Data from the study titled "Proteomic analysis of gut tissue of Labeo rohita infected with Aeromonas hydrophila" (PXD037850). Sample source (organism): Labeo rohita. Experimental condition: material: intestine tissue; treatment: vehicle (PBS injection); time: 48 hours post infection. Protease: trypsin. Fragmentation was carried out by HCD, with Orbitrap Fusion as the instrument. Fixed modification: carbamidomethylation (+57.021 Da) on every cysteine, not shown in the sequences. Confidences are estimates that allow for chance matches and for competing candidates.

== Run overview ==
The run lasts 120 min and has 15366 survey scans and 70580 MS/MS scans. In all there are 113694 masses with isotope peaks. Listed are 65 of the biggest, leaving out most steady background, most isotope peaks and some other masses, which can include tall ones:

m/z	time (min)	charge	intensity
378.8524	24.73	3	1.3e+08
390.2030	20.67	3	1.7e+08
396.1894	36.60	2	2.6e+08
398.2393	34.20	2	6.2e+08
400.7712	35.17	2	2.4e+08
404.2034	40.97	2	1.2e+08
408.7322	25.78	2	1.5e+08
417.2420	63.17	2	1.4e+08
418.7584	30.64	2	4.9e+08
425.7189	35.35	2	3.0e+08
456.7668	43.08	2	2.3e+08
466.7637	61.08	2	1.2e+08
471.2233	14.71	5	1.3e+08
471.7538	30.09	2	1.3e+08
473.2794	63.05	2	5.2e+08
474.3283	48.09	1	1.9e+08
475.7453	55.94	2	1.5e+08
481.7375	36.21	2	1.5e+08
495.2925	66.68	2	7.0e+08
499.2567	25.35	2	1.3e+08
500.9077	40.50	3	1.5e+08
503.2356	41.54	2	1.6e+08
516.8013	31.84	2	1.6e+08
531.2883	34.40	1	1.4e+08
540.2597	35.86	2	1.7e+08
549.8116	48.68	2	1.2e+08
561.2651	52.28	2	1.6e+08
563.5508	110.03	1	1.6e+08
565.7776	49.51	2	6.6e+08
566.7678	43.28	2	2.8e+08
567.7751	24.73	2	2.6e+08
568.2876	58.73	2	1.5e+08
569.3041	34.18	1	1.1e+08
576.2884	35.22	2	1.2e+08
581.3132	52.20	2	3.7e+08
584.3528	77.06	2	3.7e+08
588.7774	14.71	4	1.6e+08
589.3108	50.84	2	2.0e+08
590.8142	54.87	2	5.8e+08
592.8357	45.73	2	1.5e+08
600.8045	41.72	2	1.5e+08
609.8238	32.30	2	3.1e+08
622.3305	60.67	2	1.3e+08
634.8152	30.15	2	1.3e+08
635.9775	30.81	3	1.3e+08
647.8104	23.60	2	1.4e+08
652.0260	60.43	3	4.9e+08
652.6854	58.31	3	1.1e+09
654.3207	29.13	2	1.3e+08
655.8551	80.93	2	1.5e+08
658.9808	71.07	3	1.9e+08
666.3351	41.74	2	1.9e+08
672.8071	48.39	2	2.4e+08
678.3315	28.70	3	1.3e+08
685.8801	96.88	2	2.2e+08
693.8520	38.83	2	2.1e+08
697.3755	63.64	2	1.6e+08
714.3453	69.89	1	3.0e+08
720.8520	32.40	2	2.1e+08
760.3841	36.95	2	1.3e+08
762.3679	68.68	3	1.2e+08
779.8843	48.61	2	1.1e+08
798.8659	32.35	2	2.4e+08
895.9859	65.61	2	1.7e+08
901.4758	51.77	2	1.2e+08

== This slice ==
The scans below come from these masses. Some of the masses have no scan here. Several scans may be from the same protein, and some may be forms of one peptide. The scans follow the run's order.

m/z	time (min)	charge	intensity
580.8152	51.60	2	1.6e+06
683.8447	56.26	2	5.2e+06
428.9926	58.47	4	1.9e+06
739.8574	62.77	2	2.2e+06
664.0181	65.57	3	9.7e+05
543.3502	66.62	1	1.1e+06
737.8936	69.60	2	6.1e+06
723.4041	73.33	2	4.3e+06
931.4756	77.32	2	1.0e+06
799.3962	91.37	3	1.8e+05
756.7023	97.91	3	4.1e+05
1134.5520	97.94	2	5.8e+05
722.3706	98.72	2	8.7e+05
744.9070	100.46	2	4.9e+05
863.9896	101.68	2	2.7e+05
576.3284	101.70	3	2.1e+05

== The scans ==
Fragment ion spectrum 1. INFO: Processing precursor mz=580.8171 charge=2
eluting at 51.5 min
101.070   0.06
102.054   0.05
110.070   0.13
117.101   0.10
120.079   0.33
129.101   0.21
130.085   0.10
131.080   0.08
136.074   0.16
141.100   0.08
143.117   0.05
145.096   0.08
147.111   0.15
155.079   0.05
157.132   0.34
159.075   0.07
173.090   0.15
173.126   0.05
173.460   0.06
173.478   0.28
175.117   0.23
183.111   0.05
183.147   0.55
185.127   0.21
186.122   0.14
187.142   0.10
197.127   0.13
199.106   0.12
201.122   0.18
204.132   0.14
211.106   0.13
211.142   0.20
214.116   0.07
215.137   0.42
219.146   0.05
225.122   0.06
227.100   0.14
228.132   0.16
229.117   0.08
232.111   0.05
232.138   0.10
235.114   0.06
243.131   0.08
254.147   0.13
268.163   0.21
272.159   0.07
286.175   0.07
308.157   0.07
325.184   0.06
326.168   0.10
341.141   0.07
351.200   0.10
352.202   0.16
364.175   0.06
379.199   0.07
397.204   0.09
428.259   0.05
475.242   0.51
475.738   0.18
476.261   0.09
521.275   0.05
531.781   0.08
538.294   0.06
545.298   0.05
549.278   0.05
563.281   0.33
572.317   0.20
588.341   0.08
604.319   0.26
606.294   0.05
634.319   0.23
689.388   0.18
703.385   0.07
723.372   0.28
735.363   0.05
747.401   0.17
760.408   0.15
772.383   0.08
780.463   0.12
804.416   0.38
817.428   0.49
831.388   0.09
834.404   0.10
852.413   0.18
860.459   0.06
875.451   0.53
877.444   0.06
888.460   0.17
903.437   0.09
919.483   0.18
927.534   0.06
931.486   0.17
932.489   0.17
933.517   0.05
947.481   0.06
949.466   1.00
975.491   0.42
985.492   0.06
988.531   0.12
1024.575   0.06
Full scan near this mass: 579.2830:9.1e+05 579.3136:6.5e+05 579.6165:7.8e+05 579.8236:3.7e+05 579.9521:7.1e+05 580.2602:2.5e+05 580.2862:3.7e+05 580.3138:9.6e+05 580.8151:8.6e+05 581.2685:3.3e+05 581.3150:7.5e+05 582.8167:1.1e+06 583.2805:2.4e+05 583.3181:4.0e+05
Assigned peaks:
m/z 101.070: imm Q
m/z 145.096: a2
m/z 155.079: b2-H2O
m/z 173.090: b2
m/z 175.117: y1
m/z 268.163: b3-H2O
m/z 286.175: b3
m/z 545.298: y10^2
m/z 588.341: y5
m/z 689.388: y6
m/z 804.416: y7
m/z 875.451: y8
m/z 988.531: y9
Proposed sequence: ATIADTITQAR, probable, 90%
Source protein: Voltage-dependent calcium channel subunit alpha-2 delta-1-like isoform X1 (ROHU_026655, A0A498M9S6)
Probable second peptide in the scan: ALSAGGVGCIVR, charge 2, m/z 580.32; its peaks: b2 185.127, b3 272.159, y5 604.319, y6 703.385, y7 760.408, y8 817.428, y9 888.460, y10 975.491

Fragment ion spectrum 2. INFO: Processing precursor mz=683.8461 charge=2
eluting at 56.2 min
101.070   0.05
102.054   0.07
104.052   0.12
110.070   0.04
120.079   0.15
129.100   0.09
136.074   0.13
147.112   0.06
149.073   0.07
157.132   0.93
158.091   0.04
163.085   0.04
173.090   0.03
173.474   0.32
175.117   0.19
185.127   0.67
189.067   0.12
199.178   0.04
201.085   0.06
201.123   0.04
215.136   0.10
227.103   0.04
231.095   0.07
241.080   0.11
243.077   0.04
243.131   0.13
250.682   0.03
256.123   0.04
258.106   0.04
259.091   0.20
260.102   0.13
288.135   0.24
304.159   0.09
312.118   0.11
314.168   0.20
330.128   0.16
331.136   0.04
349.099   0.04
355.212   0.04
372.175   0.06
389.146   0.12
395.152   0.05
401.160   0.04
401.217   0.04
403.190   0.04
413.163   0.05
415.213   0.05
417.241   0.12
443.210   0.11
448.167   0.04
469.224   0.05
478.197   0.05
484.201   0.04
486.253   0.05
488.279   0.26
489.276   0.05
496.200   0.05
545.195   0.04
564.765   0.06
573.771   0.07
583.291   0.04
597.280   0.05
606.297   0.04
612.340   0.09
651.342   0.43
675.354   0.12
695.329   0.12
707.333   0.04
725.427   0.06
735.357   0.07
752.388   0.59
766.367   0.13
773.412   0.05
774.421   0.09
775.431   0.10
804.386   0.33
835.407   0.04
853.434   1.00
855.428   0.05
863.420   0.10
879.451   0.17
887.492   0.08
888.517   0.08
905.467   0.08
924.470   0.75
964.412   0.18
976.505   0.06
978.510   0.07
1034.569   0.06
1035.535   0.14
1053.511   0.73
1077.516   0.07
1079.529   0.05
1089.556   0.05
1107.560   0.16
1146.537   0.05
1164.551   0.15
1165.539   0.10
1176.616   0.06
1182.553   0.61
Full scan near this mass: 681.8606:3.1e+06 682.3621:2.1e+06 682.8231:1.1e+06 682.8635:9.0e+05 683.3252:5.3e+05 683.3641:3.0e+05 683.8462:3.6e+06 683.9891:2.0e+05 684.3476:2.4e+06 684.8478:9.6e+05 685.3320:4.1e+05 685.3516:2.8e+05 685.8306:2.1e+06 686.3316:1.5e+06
Assigned peaks:
m/z 102.054: imm E
m/z 136.074: imm Y
m/z 157.132: a2
m/z 158.091: y1-NH3
m/z 173.090: AT internal
m/z 175.117: y1
m/z 185.127: b2
m/z 201.085: EA internal
m/z 215.136: LE-CO internal
m/z 231.095: EE-CO internal
m/z 241.080: EE-H2O internal
m/z 243.131: LE internal
m/z 259.091: EE internal
m/z 304.159: y2
m/z 312.118: EEA-H2O internal
m/z 314.168: b3
m/z 330.128: EEA internal
m/z 372.175: LEE internal
m/z 415.213: a4
m/z 417.241: y3
m/z 443.210: b4
m/z 488.279: y4
m/z 597.280: b6-H2O
m/z 651.342: y5
m/z 735.357: y6-NH3
m/z 752.388: y6
m/z 853.434: y7
m/z 924.470: y8
m/z 1053.511: y9
m/z 1164.551: y10-H2O
m/z 1182.553: y10
Proposed sequence: ALEEATTYALER, confident, 99%
Source protein: Medium-chain specific acyl-CoA dehydrogenase, mitochondrial (ROHU_033203, A0A498LBY9)

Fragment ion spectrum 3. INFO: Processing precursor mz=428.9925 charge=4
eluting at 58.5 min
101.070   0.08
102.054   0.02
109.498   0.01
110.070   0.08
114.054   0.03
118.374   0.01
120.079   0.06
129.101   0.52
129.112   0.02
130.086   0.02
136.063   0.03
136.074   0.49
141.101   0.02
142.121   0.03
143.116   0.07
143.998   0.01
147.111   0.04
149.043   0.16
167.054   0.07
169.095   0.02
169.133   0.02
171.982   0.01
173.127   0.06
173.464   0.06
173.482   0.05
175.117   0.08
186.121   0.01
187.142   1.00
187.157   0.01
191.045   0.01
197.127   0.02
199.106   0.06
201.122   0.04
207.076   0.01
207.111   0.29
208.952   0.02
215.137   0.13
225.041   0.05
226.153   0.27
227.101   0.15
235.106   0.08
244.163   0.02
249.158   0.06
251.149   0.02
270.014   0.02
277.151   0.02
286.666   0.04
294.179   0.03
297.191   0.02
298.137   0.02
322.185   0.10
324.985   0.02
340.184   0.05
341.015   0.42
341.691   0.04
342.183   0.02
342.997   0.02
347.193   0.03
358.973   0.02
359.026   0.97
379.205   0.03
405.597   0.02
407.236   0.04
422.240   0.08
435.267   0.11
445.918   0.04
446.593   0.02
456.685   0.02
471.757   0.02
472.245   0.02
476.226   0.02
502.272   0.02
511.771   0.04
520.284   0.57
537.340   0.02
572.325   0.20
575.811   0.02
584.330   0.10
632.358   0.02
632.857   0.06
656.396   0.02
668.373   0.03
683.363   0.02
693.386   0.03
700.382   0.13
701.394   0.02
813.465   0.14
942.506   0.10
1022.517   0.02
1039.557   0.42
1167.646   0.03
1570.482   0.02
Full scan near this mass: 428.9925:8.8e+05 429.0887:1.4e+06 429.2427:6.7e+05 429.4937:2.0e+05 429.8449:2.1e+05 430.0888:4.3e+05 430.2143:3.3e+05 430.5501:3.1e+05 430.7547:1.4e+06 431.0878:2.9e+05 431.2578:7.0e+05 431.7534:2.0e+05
Assigned peaks:
m/z 101.070: imm Q
m/z 102.054: imm E
m/z 110.070: imm H
m/z 120.079: imm F
m/z 129.112: imm R
m/z 136.074: imm Y
m/z 141.101: AP-CO internal
m/z 169.095: AP internal
m/z 175.117: y1
m/z 187.142: a2
m/z 197.127: b2-H2O
m/z 199.106: PE-CO internal
m/z 207.111: YA-CO internal
m/z 215.137: b2
m/z 226.153: PK internal
m/z 227.101: PE internal
m/z 235.106: YA internal
m/z 249.158: LY-CO internal
m/z 251.149: HL internal
m/z 277.151: LY internal
m/z 286.666: y4^2
m/z 297.191: APK internal
m/z 322.185: y2
m/z 340.184: PEI internal
m/z 342.183: y5-NH3^2
m/z 347.193: y8^3
m/z 379.205: IQH internal
m/z 407.236: y6^2
m/z 422.240: y10^3
m/z 435.267: y3
m/z 445.918: y11^3
m/z 471.757: y7^2
m/z 511.771: y8-NH3^2
m/z 520.284: y8^2
m/z 572.325: y4
m/z 575.811: y9-NH3^2
m/z 584.330: y9^2
m/z 632.857: y10^2
m/z 668.373: y11^2
m/z 693.386: PKPEIQ internal
m/z 700.382: y5
m/z 813.465: y6
m/z 942.506: y7
m/z 1039.557: y8
m/z 1167.646: y9
Proposed sequence: TLYAPKPEIQHLFR, confident, 99%
Source protein: Dolichyl-diphosphooligosaccharide--protein glycosyltransferase subunit 2 (H4Q32_023586, A0ABQ8M8V6)

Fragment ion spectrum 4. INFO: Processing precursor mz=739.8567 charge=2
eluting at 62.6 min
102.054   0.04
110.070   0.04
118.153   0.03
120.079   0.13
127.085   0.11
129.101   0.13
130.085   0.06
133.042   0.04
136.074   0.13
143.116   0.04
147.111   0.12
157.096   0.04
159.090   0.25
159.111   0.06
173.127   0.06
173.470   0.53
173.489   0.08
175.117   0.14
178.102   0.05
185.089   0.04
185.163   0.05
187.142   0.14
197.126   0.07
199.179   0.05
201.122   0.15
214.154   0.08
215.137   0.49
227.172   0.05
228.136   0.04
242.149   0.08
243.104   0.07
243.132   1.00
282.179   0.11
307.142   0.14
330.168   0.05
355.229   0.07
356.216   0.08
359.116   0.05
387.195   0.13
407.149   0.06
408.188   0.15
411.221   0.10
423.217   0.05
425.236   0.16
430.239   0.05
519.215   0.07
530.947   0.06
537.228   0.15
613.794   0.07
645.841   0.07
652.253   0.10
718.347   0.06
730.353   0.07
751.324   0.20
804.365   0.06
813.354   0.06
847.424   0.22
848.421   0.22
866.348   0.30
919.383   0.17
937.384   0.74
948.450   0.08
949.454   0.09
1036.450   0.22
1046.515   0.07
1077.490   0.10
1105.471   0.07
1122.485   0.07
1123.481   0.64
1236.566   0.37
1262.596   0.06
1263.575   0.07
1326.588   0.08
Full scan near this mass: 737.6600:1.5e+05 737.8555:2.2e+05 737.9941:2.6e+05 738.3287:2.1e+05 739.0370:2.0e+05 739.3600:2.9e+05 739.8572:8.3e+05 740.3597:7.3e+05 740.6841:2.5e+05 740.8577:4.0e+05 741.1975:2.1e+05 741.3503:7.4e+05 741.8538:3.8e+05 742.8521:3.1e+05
Assigned peaks:
m/z 102.054: imm E
m/z 129.101: y1-H2O
m/z 130.085: y1-NH3
m/z 133.042: imm C(cam)
m/z 147.111: y1
m/z 173.127: IS-CO internal
m/z 201.122: IS internal
m/z 215.137: a2
m/z 243.132: b2
m/z 307.142: y2
m/z 356.216: b3
m/z 408.188: y3
m/z 425.236: b4-H2O
m/z 519.215: y4-H2O
m/z 537.228: y4
m/z 652.253: y5
m/z 751.324: y6
m/z 866.348: y7
m/z 919.383: y8-H2O
m/z 937.384: y8
m/z 1036.450: y9
m/z 1105.471: y10-H2O
m/z 1123.481: y10
m/z 1236.566: y11
Proposed sequence: LEISVADVDETCK, confident, 99%
Source protein: Dolichyl-diphosphooligosaccharide--protein glycosyltransferase subunit 2 (H4Q32_023586, A0ABQ8M8V6)

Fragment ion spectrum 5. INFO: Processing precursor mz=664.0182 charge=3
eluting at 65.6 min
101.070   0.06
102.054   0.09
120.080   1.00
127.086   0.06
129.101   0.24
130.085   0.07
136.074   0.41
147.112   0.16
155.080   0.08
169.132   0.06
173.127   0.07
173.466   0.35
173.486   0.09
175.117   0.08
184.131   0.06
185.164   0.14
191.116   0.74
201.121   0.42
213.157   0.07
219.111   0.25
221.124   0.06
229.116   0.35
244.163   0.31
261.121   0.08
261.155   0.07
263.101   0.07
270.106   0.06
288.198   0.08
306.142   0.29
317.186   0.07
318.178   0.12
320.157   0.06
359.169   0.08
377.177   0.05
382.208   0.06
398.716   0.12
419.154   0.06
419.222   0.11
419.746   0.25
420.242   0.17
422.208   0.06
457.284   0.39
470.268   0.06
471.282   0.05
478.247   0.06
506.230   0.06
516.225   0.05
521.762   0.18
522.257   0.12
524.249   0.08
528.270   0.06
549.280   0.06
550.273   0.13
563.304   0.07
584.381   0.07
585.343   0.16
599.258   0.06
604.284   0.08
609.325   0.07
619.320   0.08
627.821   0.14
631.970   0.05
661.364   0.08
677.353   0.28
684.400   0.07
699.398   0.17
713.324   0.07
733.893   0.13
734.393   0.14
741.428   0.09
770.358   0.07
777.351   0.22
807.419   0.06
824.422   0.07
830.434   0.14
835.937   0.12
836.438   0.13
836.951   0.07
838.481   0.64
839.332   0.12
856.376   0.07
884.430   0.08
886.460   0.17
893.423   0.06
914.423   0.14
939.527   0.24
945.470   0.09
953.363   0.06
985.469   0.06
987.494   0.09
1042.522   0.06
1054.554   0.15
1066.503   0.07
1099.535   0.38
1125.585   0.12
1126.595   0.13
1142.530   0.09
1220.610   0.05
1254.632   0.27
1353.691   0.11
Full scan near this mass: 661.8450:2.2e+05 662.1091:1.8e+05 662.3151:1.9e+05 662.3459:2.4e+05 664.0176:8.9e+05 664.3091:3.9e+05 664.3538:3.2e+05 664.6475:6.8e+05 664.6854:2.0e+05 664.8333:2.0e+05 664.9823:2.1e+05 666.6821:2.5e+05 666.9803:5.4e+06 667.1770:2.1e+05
Assigned peaks:
m/z 101.070: imm Q
m/z 102.054: imm E
m/z 120.080: imm F
m/z 127.086: PG-CO internal
m/z 129.101: y1-H2O
m/z 130.085: y1-NH3
m/z 147.112: y1
m/z 155.080: PG internal
m/z 185.164: IV-CO internal
m/z 191.116: a2
m/z 201.121: VE-CO internal
m/z 213.157: IV internal
m/z 219.111: b2
m/z 229.116: VE internal
m/z 306.142: FTG internal
m/z 318.178: GFI internal
m/z 320.157: b3
m/z 359.169: b4-H2O
m/z 377.177: b4
m/z 382.208: PGVQ internal
m/z 419.222: TGFI internal
m/z 419.746: y8^2
m/z 457.284: y4
m/z 470.268: y9^2
m/z 506.230: b5-H2O
m/z 524.249: b5
m/z 563.304: y11^2
m/z 585.343: y5
m/z 619.320: b6-H2O
m/z 627.821: y12^2
m/z 677.353: y13^2
m/z 733.893: y14^2
m/z 734.393: y14^2 iso1
m/z 741.428: y7
m/z 835.937: y16^2
m/z 836.438: y16^2 iso1
m/z 838.481: y8
m/z 886.460: y17^2
m/z 939.527: y9
m/z 1054.554: y10
m/z 1125.585: y11
m/z 1126.595: y11 iso1
m/z 1254.632: y12
m/z 1353.691: y13
Proposed sequence: AFTGFIVEADTPGVQPGRK, confident, 99%
Source protein: Medium-chain specific acyl-CoA dehydrogenase, mitochondrial (ROHU_033203, A0A498LBY9)

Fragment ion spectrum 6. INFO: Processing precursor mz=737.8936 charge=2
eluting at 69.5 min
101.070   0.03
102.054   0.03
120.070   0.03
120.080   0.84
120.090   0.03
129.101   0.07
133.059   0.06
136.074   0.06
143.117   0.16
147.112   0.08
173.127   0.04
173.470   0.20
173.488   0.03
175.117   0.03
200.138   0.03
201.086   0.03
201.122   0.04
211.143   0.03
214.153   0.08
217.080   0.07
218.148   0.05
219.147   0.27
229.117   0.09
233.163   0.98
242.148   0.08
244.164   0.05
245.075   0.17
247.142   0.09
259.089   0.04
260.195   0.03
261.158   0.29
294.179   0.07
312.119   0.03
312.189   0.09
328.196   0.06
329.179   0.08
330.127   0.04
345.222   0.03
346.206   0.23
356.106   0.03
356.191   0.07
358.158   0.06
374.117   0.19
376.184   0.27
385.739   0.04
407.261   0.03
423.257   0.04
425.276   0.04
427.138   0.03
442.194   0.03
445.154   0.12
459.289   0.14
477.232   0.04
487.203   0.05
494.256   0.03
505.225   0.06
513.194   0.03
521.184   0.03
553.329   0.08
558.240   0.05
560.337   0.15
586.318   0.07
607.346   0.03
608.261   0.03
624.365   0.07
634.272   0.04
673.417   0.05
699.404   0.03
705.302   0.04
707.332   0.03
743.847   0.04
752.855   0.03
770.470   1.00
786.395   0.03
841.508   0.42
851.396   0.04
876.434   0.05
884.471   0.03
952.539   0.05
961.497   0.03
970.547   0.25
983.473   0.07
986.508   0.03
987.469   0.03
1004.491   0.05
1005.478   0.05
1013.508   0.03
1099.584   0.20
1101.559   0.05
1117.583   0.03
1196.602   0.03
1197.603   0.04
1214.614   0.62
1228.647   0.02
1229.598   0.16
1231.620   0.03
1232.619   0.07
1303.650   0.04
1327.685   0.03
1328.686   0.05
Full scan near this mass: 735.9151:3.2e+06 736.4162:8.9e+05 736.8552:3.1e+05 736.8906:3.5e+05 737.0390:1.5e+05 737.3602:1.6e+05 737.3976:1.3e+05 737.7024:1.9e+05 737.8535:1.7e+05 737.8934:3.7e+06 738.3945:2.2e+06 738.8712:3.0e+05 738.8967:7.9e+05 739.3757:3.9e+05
Assigned peaks:
m/z 101.070: imm Q
m/z 102.054: imm E
m/z 120.080: imm F
m/z 129.101: y1-H2O
m/z 147.112: y1
m/z 200.138: y2-H2O
m/z 201.086: EA internal
m/z 201.122: y2-NH3
m/z 211.143: PL internal
m/z 214.153: IQ-CO internal
m/z 217.080: DE-CO internal
m/z 218.148: y2
m/z 229.117: LD internal
m/z 233.163: a2
m/z 242.148: IQ internal
m/z 245.075: DE internal
m/z 259.089: EE internal
m/z 261.158: b2
m/z 294.179: PLT-H2O internal
m/z 312.189: PLT internal
m/z 328.196: y3-H2O
m/z 329.179: y3-NH3
m/z 330.127: EEA internal
m/z 346.206: y3
m/z 356.106: DEE-H2O internal
m/z 358.158: LDE internal
m/z 374.117: DEE internal
m/z 376.184: b3
m/z 385.739: y7^2
m/z 445.154: DEEA internal
m/z 459.289: y4
m/z 477.232: a4
m/z 505.225: b4
m/z 553.329: PLTIQ internal
m/z 560.337: y5
m/z 624.365: PLTIQA internal
m/z 634.272: b5
m/z 673.417: y6
m/z 705.302: b6
m/z 770.470: y7
m/z 841.508: y8
m/z 952.539: y9-H2O
m/z 970.547: y9
m/z 1099.584: y10
m/z 1196.602: y11-H2O
m/z 1197.603: y11-H2O iso1
m/z 1214.614: y11
Proposed sequence: FLDEEAPLTIQAK, confident, 99%
Source protein: Dolichyl-diphosphooligosaccharide--protein glycosyltransferase subunit 2 (H4Q32_023586, A0ABQ8M8V6)

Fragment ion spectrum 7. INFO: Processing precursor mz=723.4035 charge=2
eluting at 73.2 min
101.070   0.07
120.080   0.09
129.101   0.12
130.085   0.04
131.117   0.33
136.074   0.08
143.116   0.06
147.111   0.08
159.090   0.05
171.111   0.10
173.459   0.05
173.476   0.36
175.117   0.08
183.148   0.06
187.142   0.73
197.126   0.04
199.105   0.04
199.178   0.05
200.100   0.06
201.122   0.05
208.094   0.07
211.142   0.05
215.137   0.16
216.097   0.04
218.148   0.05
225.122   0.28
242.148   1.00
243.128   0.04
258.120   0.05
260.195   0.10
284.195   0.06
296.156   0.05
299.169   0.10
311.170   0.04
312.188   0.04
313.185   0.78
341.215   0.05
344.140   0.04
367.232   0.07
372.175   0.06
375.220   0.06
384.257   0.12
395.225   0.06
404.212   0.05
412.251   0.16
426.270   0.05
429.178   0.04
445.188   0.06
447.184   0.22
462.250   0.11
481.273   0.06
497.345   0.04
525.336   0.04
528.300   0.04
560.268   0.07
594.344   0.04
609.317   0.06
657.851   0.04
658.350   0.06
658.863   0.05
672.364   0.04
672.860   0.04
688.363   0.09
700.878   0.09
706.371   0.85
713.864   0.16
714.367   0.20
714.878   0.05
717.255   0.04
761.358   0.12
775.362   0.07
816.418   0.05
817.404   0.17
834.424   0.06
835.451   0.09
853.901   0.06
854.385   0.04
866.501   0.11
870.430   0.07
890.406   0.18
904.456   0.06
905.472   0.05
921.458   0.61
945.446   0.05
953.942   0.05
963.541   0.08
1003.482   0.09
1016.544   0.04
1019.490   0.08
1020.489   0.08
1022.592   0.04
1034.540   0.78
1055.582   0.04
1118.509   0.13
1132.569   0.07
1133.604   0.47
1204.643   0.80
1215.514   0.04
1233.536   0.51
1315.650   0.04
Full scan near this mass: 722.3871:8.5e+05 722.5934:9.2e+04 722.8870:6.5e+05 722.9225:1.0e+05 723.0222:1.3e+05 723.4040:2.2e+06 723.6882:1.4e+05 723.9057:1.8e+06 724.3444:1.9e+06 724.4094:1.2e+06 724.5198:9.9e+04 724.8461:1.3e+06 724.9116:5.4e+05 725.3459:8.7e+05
Assigned peaks:
m/z 101.070: imm Q
m/z 120.080: imm F
m/z 129.101: y1-H2O
m/z 130.085: y1-NH3
m/z 143.116: AV-CO internal
m/z 147.111: y1
m/z 171.111: AV internal
m/z 200.100: QA internal
m/z 201.122: LS internal
m/z 216.097: SQ internal
m/z 225.122: b2-NH3
m/z 242.148: b2
m/z 260.195: y2
m/z 284.195: AVL internal
m/z 296.156: b3-NH3
m/z 299.169: QAV internal
m/z 313.185: b3
m/z 375.220: y3
m/z 384.257: a4
m/z 395.225: b4-NH3
m/z 412.251: b4
m/z 447.184: PFSD internal
m/z 462.250: y4
m/z 525.336: b5
m/z 560.268: PFSDL internal
m/z 609.317: y5
m/z 657.851: y12-H2O^2
m/z 658.350: y12-H2O^2 iso1
m/z 688.363: y6-H2O
m/z 706.371: y6
m/z 714.878: precursor-NH3^2
m/z 816.418: y7-H2O
m/z 817.404: y7-NH3
m/z 834.424: y7
m/z 921.458: y8
m/z 1034.540: y9
m/z 1133.604: y10
m/z 1204.643: y11
Proposed sequence: LQAVLSQPFSDLK, confident, 99%
Source protein: Dolichyl-diphosphooligosaccharide--protein glycosyltransferase subunit 2 (H4Q32_023586, A0ABQ8M8V6)

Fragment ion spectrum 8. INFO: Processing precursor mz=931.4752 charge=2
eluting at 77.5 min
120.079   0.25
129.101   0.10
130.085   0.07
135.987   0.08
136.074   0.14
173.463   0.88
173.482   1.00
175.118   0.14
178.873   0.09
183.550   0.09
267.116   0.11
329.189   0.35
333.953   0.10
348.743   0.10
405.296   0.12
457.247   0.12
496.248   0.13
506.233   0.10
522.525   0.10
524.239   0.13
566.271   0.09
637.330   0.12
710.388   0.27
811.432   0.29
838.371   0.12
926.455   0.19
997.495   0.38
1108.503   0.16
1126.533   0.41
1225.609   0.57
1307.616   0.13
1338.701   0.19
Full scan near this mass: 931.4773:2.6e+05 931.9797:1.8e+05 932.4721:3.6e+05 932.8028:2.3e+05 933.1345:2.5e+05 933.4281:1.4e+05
Relative to scan 5, the neutral mass is about 128.10 Da lighter. Recurring here: that scan's b5. Shifted by that mass: scan 5's y4 to 329.189 (y3 here), y5 to 457.247 (y4 here), y8 to 710.388 (y7 here), y9 to 811.432 (y8 here), y10 to 926.455 (y9 here).
Assigned peaks:
m/z 120.079: imm F
m/z 175.118: y1
m/z 329.189: y3
m/z 457.247: y4
m/z 496.248: a5
m/z 506.233: b5-H2O
m/z 524.239: b5
m/z 637.330: b6
m/z 710.388: y7
m/z 811.432: y8
m/z 926.455: y9
m/z 997.495: y10
m/z 1126.533: y11
m/z 1225.609: y12
m/z 1338.701: y13
Proposed sequence: AFTGFIVEADTPGVQPGR, confident, 99%
Source protein: Medium-chain specific acyl-CoA dehydrogenase, mitochondrial (ROHU_033203, A0A498LBY9)

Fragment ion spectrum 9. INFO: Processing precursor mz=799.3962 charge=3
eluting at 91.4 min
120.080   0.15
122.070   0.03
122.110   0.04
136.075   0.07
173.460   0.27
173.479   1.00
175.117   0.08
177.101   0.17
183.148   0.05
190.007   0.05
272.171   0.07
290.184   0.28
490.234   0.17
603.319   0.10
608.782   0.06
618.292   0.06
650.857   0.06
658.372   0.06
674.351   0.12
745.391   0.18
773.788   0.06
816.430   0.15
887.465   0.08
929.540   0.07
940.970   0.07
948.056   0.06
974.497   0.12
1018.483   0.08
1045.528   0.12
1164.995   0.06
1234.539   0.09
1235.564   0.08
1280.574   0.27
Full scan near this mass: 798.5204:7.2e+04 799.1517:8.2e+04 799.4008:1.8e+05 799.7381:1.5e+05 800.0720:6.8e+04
Assigned peaks:
m/z 120.080: imm F
m/z 175.117: y1
m/z 490.234: y4
m/z 603.319: y5
m/z 618.292: b5
m/z 674.351: y6
m/z 745.391: y7
m/z 816.430: y8
m/z 887.465: y9
m/z 974.497: y10
m/z 1018.483: b9
m/z 1045.528: y11
m/z 1235.564: b11-NH3
Proposed sequence: KSWESLSEAFSVASAAAALSNNR, confident, 99%
Source protein: Dolichyl-diphosphooligosaccharide--protein glycosyltransferase subunit 2 (H4Q32_023586, A0ABQ8M8V6)

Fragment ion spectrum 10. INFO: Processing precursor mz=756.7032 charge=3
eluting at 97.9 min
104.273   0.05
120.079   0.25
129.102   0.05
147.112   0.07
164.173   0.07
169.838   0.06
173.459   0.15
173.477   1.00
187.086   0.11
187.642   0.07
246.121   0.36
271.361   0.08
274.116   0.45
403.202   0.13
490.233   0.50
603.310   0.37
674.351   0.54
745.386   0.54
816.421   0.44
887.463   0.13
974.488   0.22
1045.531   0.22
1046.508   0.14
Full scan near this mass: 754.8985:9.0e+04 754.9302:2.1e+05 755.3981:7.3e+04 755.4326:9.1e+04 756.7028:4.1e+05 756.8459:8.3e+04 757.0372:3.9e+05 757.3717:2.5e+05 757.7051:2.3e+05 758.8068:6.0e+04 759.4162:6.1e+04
Relative to scan 9, the neutral mass is about 128.08 Da lighter. Shared peaks include scan 9's y4, y5, y6, y7, y8, y9, y10 and y11.
Assigned peaks:
m/z 120.079: imm F
m/z 246.121: a2
m/z 274.116: b2
m/z 403.202: y3
m/z 490.233: y4
m/z 603.310: y5
m/z 674.351: y6
m/z 745.386: y7
m/z 816.421: y8
m/z 887.463: y9
m/z 974.488: y10
m/z 1045.531: y11
Proposed sequence: SWESLSEAFSVASAAAALSNNR, probable, 90%
Source protein: Dolichyl-diphosphooligosaccharide--protein glycosyltransferase subunit 2 (H4Q32_023586, A0ABQ8M8V6)

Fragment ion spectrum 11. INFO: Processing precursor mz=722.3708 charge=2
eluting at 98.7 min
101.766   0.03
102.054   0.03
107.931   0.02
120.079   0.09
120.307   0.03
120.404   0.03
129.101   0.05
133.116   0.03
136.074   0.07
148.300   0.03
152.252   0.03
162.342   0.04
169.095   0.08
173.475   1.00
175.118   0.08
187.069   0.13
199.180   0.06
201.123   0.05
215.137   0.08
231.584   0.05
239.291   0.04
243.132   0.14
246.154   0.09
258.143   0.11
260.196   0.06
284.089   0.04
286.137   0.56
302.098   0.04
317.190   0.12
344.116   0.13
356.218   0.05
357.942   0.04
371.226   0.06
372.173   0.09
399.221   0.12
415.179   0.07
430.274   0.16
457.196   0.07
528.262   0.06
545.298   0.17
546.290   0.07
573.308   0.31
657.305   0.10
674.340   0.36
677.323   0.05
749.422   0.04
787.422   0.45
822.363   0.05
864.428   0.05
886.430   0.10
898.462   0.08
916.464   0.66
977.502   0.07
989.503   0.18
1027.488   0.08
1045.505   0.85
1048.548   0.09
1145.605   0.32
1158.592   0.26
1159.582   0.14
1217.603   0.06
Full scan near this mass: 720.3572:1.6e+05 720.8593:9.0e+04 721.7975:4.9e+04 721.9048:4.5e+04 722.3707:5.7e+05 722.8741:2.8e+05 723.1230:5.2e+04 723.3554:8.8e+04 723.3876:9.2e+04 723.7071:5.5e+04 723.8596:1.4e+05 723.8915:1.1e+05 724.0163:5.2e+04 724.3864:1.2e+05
Assigned peaks:
m/z 102.054: imm E
m/z 175.118: y1
m/z 215.137: LE-CO internal
m/z 243.132: LE internal
m/z 246.154: y2
m/z 258.143: a3
m/z 286.137: b3
m/z 317.190: y3
m/z 356.218: ILE internal
m/z 371.226: a4
m/z 372.173: LEE internal
m/z 399.221: b4
m/z 430.274: y4
m/z 528.262: b5
m/z 545.298: y5
m/z 657.305: b6
m/z 674.340: y6
m/z 787.422: y7
m/z 898.462: y8-H2O
m/z 916.464: y8
m/z 1027.488: y9-H2O
m/z 1045.505: y9
m/z 1158.592: y10
Proposed sequence: GDILEEIEDLAAR, confident, 99%
Source protein: Dolichyl-diphosphooligosaccharide--protein glycosyltransferase subunit 2 (H4Q32_023586, A0ABQ8M8V6)

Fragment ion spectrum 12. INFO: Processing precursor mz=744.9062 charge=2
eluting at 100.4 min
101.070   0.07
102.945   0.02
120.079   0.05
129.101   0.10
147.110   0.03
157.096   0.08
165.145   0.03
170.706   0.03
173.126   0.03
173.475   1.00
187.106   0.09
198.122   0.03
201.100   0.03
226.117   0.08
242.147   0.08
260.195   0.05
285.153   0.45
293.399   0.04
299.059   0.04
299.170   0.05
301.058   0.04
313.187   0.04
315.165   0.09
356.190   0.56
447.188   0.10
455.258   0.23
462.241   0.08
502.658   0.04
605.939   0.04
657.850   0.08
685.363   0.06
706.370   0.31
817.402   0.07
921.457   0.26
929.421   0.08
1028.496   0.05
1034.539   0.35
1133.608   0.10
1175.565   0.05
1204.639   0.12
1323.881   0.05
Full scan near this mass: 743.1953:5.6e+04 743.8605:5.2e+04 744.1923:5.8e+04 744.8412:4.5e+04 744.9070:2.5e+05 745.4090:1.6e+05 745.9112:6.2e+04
Relative to scan 7, the neutral mass is about 43.01 Da heavier. Shared peaks include that scan's y1, y2, y6, y8, y9, y10 and y11. Moved by the same mass: scan 7's b2 to 285.153, b3 to 356.190, b4 to 455.258.
Assigned peaks:
m/z 101.070: imm Q
m/z 120.079: imm F
m/z 129.101: a1
m/z 147.110: y1
m/z 157.096: b1
m/z 198.122: QP-CO internal
m/z 226.117: QP internal
m/z 260.195: y2
m/z 285.153: b2
m/z 299.170: QAV internal
m/z 356.190: b3
m/z 455.258: b4
m/z 657.850: y12-H2O^2
m/z 706.370: y6
m/z 817.402: y7-NH3
m/z 921.457: y8
m/z 1034.539: y9
m/z 1133.608: y10
m/z 1204.639: y11
Proposed sequence: [Carbamyl]-LQAVLSQPFSDLK, probable, 90%
Source protein: Dolichyl-diphosphooligosaccharide--protein glycosyltransferase subunit 2 (H4Q32_023586, A0ABQ8M8V6)

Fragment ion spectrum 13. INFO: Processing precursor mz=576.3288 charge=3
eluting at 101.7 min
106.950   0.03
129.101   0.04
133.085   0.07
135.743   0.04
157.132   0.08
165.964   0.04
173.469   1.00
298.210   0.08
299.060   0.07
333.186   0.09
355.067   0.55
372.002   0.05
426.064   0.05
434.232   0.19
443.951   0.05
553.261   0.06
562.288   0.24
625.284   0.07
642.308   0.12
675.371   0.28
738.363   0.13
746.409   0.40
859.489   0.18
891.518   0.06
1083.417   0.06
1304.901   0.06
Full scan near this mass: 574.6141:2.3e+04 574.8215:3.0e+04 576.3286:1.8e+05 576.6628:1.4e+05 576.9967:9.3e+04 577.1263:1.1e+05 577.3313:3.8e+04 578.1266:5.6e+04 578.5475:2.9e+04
Assigned peaks:
m/z 298.210: LAI internal
m/z 333.186: y3
m/z 434.232: y4
m/z 553.261: b5-H2O
m/z 562.288: y5
m/z 625.284: b6-NH3
m/z 642.308: b6
m/z 675.371: y6
m/z 738.363: b7-NH3
m/z 746.409: y7
m/z 859.489: y8
Proposed sequence: EDNVLAIILALQTASR, probable, 90%
Source protein: Dolichyl-diphosphooligosaccharide--protein glycosyltransferase subunit 2 (H4Q32_023586, A0ABQ8M8V6)

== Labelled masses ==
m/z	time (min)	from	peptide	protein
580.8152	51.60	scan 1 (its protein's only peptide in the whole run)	ATIADTITQAR	Voltage-dependent calcium channel subunit alpha-2 delta-1-like isoform X1 (A0A498M9S6) (rests on one peptide)
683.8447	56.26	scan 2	ALEEATTYALER	Medium-chain specific acyl-CoA dehydrogenase, mitochondrial (A0A498LBY9)
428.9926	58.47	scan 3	TLYAPKPEIQHLFR	Dolichyl-diphosphooligosaccharide--protein glycosyltransferase subunit 2 (A0ABQ8M8V6)
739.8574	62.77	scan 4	LEISVADVDETCK	Dolichyl-diphosphooligosaccharide--protein glycosyltransferase subunit 2 (A0ABQ8M8V6)
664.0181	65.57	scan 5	AFTGFIVEADTPGVQPGRK	Medium-chain specific acyl-CoA dehydrogenase, mitochondrial (A0A498LBY9)
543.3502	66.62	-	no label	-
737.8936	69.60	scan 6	FLDEEAPLTIQAK	Dolichyl-diphosphooligosaccharide--protein glycosyltransferase subunit 2 (A0ABQ8M8V6)
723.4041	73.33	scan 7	LQAVLSQPFSDLK	Dolichyl-diphosphooligosaccharide--protein glycosyltransferase subunit 2 (A0ABQ8M8V6)
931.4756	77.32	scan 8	AFTGFIVEADTPGVQPGR	Medium-chain specific acyl-CoA dehydrogenase, mitochondrial (A0A498LBY9)
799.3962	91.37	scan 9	KSWESLSEAFSVASAAAALSNNR	Dolichyl-diphosphooligosaccharide--protein glycosyltransferase subunit 2 (A0ABQ8M8V6)
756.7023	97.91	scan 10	SWESLSEAFSVASAAAALSNNR	Dolichyl-diphosphooligosaccharide--protein glycosyltransferase subunit 2 (A0ABQ8M8V6)
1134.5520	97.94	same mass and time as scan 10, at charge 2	SWESLSEAFSVASAAAALSNNR	Dolichyl-diphosphooligosaccharide--protein glycosyltransferase subunit 2 (A0ABQ8M8V6)
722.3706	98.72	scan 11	GDILEEIEDLAAR	Dolichyl-diphosphooligosaccharide--protein glycosyltransferase subunit 2 (A0ABQ8M8V6)
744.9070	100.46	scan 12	[Carbamyl]-LQAVLSQPFSDLK	Dolichyl-diphosphooligosaccharide--protein glycosyltransferase subunit 2 (A0ABQ8M8V6)
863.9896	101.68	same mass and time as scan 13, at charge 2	EDNVLAIILALQTASR	Dolichyl-diphosphooligosaccharide--protein glycosyltransferase subunit 2 (A0ABQ8M8V6)
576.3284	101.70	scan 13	EDNVLAIILALQTASR	Dolichyl-diphosphooligosaccharide--protein glycosyltransferase subunit 2 (A0ABQ8M8V6)

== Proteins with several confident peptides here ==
- Scans 2, 5 and 8: 3 peptides of Medium-chain specific acyl-CoA dehydrogenase, mitochondrial (ROHU_033203, A0A498LBY9). These scans cover residues 220-238 and 297-308 of its 704 residues.
- Scans 3, 4, 6, 7, 9, 10, 11, 12 and 13: 8 peptides of Dolichyl-diphosphooligosaccharide--protein glycosyltransferase subunit 2 (H4Q32_023586, A0ABQ8M8V6). These scans cover residues 36-48, 60-72, 136-151, 159-171, 225-247 and 470-496 of its 620 residues.